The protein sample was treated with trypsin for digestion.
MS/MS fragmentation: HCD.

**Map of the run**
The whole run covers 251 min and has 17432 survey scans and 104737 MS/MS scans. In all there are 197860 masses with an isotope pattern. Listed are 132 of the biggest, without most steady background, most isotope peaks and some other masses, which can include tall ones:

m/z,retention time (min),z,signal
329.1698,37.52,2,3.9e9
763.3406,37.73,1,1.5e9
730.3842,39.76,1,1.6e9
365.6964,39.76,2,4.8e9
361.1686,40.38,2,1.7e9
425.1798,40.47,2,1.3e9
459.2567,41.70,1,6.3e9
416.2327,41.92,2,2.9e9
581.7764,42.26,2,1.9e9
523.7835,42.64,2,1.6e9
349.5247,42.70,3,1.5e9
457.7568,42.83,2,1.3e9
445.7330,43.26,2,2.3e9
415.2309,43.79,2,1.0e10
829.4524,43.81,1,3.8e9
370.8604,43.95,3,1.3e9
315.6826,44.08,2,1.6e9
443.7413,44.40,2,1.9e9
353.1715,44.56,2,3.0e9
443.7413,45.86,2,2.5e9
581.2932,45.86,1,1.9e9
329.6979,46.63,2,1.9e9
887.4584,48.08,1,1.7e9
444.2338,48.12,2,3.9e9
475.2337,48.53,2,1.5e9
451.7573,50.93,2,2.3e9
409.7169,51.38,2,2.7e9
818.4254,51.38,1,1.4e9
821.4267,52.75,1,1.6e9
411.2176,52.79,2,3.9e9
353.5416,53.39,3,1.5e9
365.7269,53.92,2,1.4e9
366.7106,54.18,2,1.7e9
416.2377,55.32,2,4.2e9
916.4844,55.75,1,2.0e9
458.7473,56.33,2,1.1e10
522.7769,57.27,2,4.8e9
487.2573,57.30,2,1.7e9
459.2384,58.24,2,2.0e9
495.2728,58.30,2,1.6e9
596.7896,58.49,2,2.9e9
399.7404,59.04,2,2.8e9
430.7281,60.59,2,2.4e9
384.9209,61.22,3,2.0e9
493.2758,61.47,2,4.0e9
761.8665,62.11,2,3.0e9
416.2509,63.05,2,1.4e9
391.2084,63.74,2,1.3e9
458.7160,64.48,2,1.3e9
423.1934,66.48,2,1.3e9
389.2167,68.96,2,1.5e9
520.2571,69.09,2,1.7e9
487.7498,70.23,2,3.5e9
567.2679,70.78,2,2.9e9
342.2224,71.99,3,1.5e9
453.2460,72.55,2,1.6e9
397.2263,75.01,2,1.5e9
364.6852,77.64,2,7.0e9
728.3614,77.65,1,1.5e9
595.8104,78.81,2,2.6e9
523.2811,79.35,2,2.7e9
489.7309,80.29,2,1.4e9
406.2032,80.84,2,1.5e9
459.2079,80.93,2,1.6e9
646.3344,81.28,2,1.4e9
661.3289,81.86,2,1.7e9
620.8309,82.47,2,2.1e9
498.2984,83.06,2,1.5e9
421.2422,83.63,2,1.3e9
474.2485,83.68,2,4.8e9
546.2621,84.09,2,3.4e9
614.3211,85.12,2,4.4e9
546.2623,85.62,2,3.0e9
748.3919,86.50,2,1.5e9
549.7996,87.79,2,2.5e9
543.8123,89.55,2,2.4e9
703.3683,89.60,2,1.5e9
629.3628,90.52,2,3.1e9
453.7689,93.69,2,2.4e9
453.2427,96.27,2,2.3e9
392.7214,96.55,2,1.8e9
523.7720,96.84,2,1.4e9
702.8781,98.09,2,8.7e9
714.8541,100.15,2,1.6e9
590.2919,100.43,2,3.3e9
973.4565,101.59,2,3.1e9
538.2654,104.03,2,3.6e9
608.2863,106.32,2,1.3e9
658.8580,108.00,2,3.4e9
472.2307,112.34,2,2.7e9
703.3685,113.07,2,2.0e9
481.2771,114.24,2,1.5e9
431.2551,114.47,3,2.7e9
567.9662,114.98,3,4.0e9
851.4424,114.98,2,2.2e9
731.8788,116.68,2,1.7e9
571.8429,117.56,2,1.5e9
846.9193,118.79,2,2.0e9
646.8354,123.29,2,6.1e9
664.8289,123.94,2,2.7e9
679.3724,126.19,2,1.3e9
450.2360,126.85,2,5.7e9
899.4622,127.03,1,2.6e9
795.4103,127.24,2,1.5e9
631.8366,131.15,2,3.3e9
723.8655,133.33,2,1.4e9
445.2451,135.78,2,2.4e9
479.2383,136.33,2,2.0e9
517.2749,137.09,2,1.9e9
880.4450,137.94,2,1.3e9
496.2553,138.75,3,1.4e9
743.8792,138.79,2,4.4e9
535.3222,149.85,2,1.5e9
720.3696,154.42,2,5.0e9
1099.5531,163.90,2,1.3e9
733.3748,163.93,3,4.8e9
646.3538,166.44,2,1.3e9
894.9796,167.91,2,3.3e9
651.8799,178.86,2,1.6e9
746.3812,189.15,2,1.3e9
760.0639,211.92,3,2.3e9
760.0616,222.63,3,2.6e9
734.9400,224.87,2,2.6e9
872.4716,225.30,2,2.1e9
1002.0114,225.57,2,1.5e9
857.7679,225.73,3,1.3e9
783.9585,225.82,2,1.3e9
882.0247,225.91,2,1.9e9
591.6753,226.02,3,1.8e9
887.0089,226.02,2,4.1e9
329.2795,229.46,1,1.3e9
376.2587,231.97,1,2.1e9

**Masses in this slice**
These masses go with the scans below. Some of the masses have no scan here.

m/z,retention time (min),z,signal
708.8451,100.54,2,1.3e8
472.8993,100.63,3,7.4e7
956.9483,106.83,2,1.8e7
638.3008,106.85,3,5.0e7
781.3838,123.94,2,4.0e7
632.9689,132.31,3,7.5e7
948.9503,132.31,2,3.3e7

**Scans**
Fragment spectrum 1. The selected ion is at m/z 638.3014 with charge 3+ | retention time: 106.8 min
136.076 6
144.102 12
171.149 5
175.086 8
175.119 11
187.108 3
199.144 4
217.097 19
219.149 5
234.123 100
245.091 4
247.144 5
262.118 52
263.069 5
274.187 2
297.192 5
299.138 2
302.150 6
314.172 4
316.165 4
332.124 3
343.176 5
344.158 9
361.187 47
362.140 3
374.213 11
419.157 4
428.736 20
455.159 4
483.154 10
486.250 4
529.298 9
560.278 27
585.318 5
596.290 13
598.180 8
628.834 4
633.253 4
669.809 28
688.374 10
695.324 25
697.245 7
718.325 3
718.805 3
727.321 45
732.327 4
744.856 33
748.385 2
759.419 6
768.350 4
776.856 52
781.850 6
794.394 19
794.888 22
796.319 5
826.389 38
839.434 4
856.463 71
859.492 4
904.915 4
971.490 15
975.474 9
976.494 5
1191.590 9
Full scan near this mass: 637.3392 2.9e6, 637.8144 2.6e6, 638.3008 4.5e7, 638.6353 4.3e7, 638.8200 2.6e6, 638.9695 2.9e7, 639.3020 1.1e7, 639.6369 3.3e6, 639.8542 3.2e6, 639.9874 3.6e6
Ranked matches:
* NFVVDM[Oxidation]GYDPAKGE[Methyl]GQR	45%
Fragment assignments:
| m/z | ion |
|---|---|
| 136.076 | imm. Y |
| 171.149 | int(VV-CO) |
| 175.119 | y(1) |
| 199.144 | int(VV) |
| 219.149 | int(FV-CO) |
| 234.123 | a(2) |
| 245.091 | b(2)-NH3 |
| 247.144 | int(FV) |
| 262.118 | b(2) |
| 263.069 | int(DM[Oxidation]) |
| 297.192 | int(PAK) |
| 314.172 | int(VVD) |
| 343.176 | b(3)-H2O |
| 344.158 | b(3)-NH3 |
| 361.187 | b(3) |
| 362.140 | int(VDM[Oxidation]) |
| 419.157 | int(VDM[Oxidation]G) |
| 428.736 | y(8)^2 |
| 483.154 | int(DM[Oxidation]GY) |
| 486.250 | y(9)^2 |
| 560.278 | y(5) |
| 596.290 | y(11)^2 |
| 669.809 | y(12)^2 |
| 688.374 | y(6) |
| 695.324 | y(13)-CH4SO^2 |
| 718.805 | y(13)-NH3^2 |
| 727.321 | y(13)^2 |
| 744.856 | y(14)-CH4SO^2 |
| 768.350 | b(14)-H2O^2 |
| 776.856 | y(14)^2 |
| 794.394 | y(15)-CH4SO^2 |
| 794.888 | y(15)-CH4SO^2 M+1 |
| 826.389 | y(15)^2 |
| 839.434 | y(8)-NH3 |
| 856.463 | y(8) |
| 971.490 | y(9) |

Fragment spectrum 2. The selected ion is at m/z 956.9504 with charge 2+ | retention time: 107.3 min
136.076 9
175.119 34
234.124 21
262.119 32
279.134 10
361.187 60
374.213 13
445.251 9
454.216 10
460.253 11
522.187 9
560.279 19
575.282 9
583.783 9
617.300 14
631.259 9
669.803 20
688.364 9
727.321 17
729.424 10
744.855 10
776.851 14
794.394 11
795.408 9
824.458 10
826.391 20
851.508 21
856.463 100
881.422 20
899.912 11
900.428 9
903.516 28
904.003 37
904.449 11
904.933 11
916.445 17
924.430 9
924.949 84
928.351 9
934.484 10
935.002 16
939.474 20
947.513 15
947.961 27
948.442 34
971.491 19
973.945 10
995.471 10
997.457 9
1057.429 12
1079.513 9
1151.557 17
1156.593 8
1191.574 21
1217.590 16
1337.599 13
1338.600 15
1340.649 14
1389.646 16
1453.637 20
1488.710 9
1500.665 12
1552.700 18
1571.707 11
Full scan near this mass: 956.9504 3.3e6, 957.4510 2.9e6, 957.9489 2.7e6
Ranked matches:
* NFVVDM[Oxidation]GYDPAKGE[Methyl]GQR	45%
Fragment assignments:
| m/z | ion |
|---|---|
| 136.076 | imm. Y |
| 175.119 | y(1) |
| 234.124 | a(2) |
| 262.119 | b(2) |
| 361.187 | b(3) |
| 460.253 | b(4) |
| 560.279 | y(5) |
| 575.282 | b(5) |
| 669.803 | y(12)^2 |
| 727.321 | y(13)^2 |
| 744.855 | y(14)-CH4SO^2 |
| 776.851 | y(14)^2 |
| 794.394 | y(15)-CH4SO^2 |
| 826.391 | y(15)^2 |
| 856.463 | y(8) |
| 924.949 | precursor-CH4SO^2 |
| 948.442 | precursor-NH3^2 |
| 971.491 | y(9) |
| 1057.429 | b(9) |
| 1191.574 | y(11) |
| 1338.600 | y(12) |
| 1389.646 | y(13)-CH4SO |
| 1453.637 | y(13) |
| 1488.710 | y(14)-CH4SO |
| 1552.700 | y(14) |

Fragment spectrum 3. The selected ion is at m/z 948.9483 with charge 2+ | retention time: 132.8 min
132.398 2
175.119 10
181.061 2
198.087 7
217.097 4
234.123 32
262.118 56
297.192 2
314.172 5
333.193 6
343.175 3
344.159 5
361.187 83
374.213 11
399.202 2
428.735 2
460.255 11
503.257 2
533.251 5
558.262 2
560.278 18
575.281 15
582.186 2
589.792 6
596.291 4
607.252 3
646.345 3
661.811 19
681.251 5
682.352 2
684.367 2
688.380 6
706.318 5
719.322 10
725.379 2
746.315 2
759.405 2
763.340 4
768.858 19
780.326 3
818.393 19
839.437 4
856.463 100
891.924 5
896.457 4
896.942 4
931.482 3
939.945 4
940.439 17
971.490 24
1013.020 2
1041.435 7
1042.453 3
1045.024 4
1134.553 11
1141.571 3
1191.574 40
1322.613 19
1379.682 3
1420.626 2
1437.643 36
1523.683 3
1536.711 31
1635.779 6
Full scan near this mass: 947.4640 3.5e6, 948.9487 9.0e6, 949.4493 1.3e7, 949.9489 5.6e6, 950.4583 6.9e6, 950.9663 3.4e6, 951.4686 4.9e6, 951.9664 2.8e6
Ranked matches: no reliable match

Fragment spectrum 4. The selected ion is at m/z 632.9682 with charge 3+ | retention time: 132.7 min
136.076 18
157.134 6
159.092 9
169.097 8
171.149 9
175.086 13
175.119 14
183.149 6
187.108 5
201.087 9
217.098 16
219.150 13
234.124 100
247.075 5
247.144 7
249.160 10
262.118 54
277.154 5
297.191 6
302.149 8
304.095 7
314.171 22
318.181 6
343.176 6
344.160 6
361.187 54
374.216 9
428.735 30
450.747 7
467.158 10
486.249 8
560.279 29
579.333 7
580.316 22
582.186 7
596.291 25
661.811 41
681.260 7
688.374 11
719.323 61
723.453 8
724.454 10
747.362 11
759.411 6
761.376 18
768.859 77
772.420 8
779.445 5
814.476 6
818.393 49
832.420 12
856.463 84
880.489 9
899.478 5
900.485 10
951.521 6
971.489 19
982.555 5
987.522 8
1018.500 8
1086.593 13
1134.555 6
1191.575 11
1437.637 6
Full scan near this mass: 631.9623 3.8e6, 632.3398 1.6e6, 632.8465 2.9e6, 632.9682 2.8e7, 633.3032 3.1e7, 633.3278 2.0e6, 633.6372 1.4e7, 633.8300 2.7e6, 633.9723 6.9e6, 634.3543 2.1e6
Ranked matches:
* NFVVDMGYDPAKGE[Methyl]GQR	60%
Fragment assignments:
| m/z | ion |
|---|---|
| 136.076 | imm. Y |
| 169.097 | int(PA) |
| 175.119 | y(1) |
| 201.087 | int(GE[Methyl]) |
| 219.150 | int(FV-CO) |
| 234.124 | a(2) |
| 247.075 | int(DM) |
| 247.144 | int(FV) |
| 262.118 | b(2) |
| 297.191 | int(PAK) |
| 304.095 | int(DMG) |
| 314.171 | int(VVD) |
| 343.176 | b(3)-H2O |
| 344.160 | b(3)-NH3 |
| 361.187 | b(3) |
| 428.735 | y(8)^2 |
| 467.158 | int(DMGY) |
| 486.249 | y(9)^2 |
| 560.279 | y(5) |
| 596.291 | y(11)^2 |
| 661.811 | y(12)^2 |
| 688.374 | y(6) |
| 719.323 | y(13)^2 |
| 759.411 | y(7) |
| 768.859 | y(14)^2 |
| 818.393 | y(15)^2 |
| 856.463 | y(8) |
| 971.489 | y(9) |
| 1134.555 | y(10) |
| 1191.575 | y(11) |
| 1437.637 | y(13) |

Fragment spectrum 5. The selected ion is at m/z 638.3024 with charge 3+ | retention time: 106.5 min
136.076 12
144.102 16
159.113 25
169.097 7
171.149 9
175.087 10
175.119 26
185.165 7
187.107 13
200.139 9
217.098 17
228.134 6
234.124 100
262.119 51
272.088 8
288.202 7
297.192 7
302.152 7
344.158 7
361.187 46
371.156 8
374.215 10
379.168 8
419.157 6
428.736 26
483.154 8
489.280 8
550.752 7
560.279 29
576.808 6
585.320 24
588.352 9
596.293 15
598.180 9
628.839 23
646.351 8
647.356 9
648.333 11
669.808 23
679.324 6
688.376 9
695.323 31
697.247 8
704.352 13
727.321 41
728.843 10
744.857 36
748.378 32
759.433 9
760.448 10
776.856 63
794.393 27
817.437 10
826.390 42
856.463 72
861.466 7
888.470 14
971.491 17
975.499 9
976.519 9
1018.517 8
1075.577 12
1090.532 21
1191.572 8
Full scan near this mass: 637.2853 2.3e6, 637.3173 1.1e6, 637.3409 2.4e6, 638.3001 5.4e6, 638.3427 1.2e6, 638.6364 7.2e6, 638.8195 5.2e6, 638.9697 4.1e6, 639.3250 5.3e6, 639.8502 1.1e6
Ranked matches:
* NFVVDM[Oxidation]GYDPAKGE[Methyl]GQR	55%
Fragment assignments:
| m/z | ion |
|---|---|
| 136.076 | imm. Y |
| 169.097 | int(PA) |
| 175.119 | y(1) |
| 200.139 | int(AK) |
| 234.124 | a(2) |
| 262.119 | b(2) |
| 297.192 | int(PAK) |
| 344.158 | b(3)-NH3 |
| 361.187 | b(3) |
| 419.157 | int(VDM[Oxidation]G) |
| 428.736 | y(8)^2 |
| 483.154 | int(DM[Oxidation]GY) |
| 560.279 | y(5) |
| 596.293 | y(11)^2 |
| 669.808 | y(12)^2 |
| 688.376 | y(6) |
| 695.323 | y(13)-CH4SO^2 |
| 727.321 | y(13)^2 |
| 744.857 | y(14)-CH4SO^2 |
| 776.856 | y(14)^2 |
| 794.393 | y(15)-CH4SO^2 |
| 826.390 | y(15)^2 |
| 856.463 | y(8) |
| 971.491 | y(9) |
| 1191.572 | y(11) |

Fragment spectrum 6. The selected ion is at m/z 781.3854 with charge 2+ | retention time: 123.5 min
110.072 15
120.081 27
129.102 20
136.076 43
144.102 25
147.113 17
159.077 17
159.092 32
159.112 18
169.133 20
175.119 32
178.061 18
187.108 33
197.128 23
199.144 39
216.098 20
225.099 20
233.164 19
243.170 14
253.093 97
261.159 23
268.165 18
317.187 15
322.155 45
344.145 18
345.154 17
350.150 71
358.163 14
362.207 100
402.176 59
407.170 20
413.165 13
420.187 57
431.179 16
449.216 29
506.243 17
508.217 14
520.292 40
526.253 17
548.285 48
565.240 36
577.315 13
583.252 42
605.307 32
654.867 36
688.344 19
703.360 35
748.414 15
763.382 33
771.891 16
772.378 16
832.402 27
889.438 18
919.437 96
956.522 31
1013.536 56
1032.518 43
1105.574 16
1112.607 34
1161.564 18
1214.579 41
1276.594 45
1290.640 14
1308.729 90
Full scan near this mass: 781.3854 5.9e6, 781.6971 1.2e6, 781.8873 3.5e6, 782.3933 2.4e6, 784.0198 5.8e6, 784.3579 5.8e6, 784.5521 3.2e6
Ranked matches:
* VSVDELSEGEEAGIK	99%
Fragment assignments:
| m/z | ion |
|---|---|
| 129.102 | y(1)-H2O |
| 147.113 | y(1) |
| 159.112 | a(2) |
| 187.108 | b(2) |
| 243.170 | y(2)-NH3 |
| 268.165 | b(3)-H2O |
| 688.344 | y(13)^2 |
| 703.360 | y(7) |
| 772.378 | precursor-H2O^2 |
| 832.402 | y(8) |
| 919.437 | y(9) |
| 1032.518 | y(10) |
| 1161.564 | y(11) |
| 1276.594 | y(12) |

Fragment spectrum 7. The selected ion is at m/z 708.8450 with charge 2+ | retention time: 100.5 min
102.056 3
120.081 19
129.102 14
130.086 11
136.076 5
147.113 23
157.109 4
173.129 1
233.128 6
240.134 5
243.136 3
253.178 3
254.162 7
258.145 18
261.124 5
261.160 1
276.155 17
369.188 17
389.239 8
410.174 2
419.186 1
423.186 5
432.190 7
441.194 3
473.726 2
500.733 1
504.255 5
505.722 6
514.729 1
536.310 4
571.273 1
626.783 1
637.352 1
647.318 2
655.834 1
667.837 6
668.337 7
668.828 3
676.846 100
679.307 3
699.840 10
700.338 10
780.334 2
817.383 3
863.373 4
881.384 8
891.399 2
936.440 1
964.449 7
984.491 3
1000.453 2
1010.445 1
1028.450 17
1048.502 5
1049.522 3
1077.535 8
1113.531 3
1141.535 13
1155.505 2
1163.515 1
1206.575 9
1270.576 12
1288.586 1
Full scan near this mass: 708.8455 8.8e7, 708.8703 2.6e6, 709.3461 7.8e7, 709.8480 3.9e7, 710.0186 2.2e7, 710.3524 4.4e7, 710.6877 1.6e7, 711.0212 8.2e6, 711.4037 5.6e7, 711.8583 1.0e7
Ranked matches:
* RPDYMTTYLEK	99%
Fragment assignments:
| m/z | ion |
|---|---|
| 102.056 | imm. E |
| 129.102 | y(1)-H2O |
| 130.086 | y(1)-NH3 |
| 136.076 | imm. Y |
| 147.113 | y(1) |
| 243.136 | int(LE) |
| 254.162 | b(2) |
| 258.145 | y(2)-H2O |
| 276.155 | y(2) |
| 369.188 | b(3) |
| 389.239 | y(3) |
| 505.722 | b(8)-H2O^2 |
| 514.729 | b(8)^2 |
| 571.273 | b(9)^2 |
| 626.783 | b(10)-H2O^2 |
| 699.840 | precursor-H2O^2 |
| 700.338 | precursor-NH3^2 |
| 1000.453 | a(8) |
| 1010.445 | b(8)-H2O |
| 1028.450 | b(8) |
| 1048.502 | y(8) |
| 1049.522 | y(8) M+1 |
| 1113.531 | a(9) |
| 1141.535 | b(9) |
| 1270.576 | b(10) |

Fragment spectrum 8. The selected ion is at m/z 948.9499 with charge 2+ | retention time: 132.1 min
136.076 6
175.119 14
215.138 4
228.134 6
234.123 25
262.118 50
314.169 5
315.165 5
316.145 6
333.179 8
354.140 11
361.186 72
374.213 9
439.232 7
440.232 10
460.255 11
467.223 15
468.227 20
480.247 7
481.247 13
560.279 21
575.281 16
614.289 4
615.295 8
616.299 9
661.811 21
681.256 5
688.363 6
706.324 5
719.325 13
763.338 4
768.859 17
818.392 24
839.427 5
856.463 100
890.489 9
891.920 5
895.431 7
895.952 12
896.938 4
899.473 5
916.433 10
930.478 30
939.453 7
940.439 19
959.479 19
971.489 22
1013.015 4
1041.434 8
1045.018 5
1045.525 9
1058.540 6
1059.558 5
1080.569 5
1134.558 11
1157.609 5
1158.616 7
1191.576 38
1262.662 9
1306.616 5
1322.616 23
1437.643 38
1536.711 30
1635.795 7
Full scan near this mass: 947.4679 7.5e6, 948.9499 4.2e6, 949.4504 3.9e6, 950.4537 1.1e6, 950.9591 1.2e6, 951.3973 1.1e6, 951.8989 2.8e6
Ranked matches:
* NFVVDMGYDPAKGE[Methyl]GQR	55%
Fragment assignments:
| m/z | ion |
|---|---|
| 136.076 | imm. Y |
| 175.119 | y(1) |
| 234.123 | a(2) |
| 262.118 | b(2) |
| 314.169 | int(VVD) |
| 361.186 | b(3) |
| 460.255 | b(4) |
| 560.279 | y(5) |
| 575.281 | b(5) |
| 661.811 | y(12)^2 |
| 706.324 | b(6) |
| 719.325 | y(13)^2 |
| 763.338 | b(7) |
| 768.859 | y(14)^2 |
| 818.392 | y(15)^2 |
| 856.463 | y(8) |
| 891.920 | y(16)^2 |
| 940.439 | precursor-NH3^2 |
| 971.489 | y(9) |
| 1041.434 | b(9) |
| 1134.558 | y(10) |
| 1191.576 | y(11) |
| 1322.616 | y(12) |
| 1437.643 | y(13) |
| 1536.711 | y(14) |

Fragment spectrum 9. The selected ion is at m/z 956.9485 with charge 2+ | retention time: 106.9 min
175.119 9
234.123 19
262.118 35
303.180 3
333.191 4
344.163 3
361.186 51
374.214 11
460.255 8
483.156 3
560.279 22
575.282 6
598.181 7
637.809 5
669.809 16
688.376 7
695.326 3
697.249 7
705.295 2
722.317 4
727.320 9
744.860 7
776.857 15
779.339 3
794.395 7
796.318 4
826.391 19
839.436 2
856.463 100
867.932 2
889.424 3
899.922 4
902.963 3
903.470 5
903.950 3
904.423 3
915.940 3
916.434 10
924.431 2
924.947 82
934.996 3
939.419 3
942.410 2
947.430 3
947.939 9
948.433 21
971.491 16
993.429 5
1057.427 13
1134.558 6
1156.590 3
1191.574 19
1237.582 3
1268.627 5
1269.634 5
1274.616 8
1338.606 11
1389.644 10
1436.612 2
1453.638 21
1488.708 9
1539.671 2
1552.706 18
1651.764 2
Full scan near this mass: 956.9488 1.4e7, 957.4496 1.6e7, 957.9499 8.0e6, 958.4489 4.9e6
Ranked matches: no confident match

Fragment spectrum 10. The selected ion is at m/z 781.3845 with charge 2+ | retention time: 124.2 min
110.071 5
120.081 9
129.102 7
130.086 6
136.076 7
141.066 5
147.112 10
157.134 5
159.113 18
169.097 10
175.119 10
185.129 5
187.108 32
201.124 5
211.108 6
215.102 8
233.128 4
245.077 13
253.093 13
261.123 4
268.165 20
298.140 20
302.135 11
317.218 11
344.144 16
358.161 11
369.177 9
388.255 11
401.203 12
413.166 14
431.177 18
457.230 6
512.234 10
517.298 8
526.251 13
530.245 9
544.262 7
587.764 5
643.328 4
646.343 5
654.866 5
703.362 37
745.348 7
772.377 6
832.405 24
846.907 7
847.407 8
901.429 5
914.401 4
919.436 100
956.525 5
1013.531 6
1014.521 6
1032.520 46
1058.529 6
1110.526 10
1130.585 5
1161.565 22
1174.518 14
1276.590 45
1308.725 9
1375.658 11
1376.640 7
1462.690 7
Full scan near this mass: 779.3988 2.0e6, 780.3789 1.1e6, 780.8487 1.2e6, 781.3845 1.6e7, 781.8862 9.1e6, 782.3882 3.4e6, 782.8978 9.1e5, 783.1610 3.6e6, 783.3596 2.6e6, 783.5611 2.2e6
Same precursor as scan 6. Shared peaks include scan 6's b(2), y(1), y(7), y(8), y(9), y(10), y(11) and y(12).
Ranked matches:
* VSVDELSEGEEAGIK	99%
Fragment assignments:
| m/z | ion |
|---|---|
| 129.102 | y(1)-H2O |
| 130.086 | y(1)-NH3 |
| 147.112 | y(1) |
| 159.113 | a(2) |
| 169.097 | b(2)-H2O |
| 187.108 | b(2) |
| 201.124 | int(LS) |
| 215.102 | int(VD) |
| 245.077 | int(DE) |
| 268.165 | b(3)-H2O |
| 302.135 | int(SVD) |
| 317.218 | y(3) |
| 344.144 | int(VDE) |
| 358.161 | int(DEL) |
| 388.255 | y(4) |
| 401.203 | b(4) |
| 431.177 | int(SVDE) |
| 457.230 | int(VDEL) |
| 512.234 | b(5)-H2O |
| 517.298 | y(5) |
| 530.245 | b(5) |
| 643.328 | b(6) |
| 646.343 | y(6) |
| 703.362 | y(7) |
| 772.377 | precursor-H2O^2 |
| 832.405 | y(8) |
| 901.429 | y(9)-H2O |
| 919.436 | y(9) |
| 1032.520 | y(10) |
| 1161.565 | y(11) |
| 1174.518 | b(11) |
| 1276.590 | y(12) |
| 1375.658 | y(13) |
| 1376.640 | y(13) M+1 |
| 1462.690 | y(14) |

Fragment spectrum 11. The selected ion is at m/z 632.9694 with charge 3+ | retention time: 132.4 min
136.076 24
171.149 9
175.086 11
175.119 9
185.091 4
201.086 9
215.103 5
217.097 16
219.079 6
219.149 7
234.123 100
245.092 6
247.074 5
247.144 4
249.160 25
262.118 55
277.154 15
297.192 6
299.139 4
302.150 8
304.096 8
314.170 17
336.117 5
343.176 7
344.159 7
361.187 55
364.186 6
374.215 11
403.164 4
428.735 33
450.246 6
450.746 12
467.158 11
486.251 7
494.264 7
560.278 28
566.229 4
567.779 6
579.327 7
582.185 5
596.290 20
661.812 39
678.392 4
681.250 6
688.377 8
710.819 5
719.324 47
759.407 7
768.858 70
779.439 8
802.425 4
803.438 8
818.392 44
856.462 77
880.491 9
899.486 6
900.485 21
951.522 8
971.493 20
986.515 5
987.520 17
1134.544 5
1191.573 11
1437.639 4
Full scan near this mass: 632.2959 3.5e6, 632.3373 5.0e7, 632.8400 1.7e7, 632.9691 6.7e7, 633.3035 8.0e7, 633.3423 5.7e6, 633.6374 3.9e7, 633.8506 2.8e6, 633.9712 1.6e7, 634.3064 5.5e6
Ranked matches:
* NFVVDMGYDPAKGE[Methyl]GQR	55%
Fragment assignments:
| m/z | ion |
|---|---|
| 136.076 | imm. Y |
| 175.119 | y(1) |
| 201.086 | int(GE[Methyl]) |
| 215.103 | int(VD) |
| 219.079 | int(DM-CO) |
| 219.149 | int(FV-CO) |
| 234.123 | a(2) |
| 245.092 | b(2)-NH3 |
| 247.074 | int(DM) |
| 247.144 | int(FV) |
| 262.118 | b(2) |
| 297.192 | int(PAK) |
| 304.096 | int(DMG) |
| 314.170 | int(VVD) |
| 336.117 | int(GYD) |
| 343.176 | b(3)-H2O |
| 344.159 | b(3)-NH3 |
| 361.187 | b(3) |
| 403.164 | int(VDMG) |
| 428.735 | y(8)^2 |
| 467.158 | int(DMGY) |
| 486.251 | y(9)^2 |
| 560.278 | y(5) |
| 567.779 | y(10)^2 |
| 596.290 | y(11)^2 |
| 661.812 | y(12)^2 |
| 688.377 | y(6) |
| 719.324 | y(13)^2 |
| 759.407 | y(7) |
| 768.858 | y(14)^2 |
| 818.392 | y(15)^2 |
| 856.462 | y(8) |
| 971.493 | y(9) |
| 1134.544 | y(10) |
| 1191.573 | y(11) |
| 1437.639 | y(13) |

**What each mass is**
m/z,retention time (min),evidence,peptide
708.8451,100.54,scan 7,RPDYMTTYLEK
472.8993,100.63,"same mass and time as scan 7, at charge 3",RPDYMTTYLEK
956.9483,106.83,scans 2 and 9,NFVVDM[Oxidation]GYDPAKGE[Methyl]GQR (only a guess)
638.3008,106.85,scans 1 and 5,NFVVDM[Oxidation]GYDPAKGE[Methyl]GQR (uncertain)
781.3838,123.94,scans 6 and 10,VSVDELSEGEEAGIK
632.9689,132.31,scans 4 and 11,NFVVDMGYDPAKGE[Methyl]GQR (uncertain)
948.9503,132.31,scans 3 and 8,NFVVDMGYDPAKGE[Methyl]GQR (uncertain)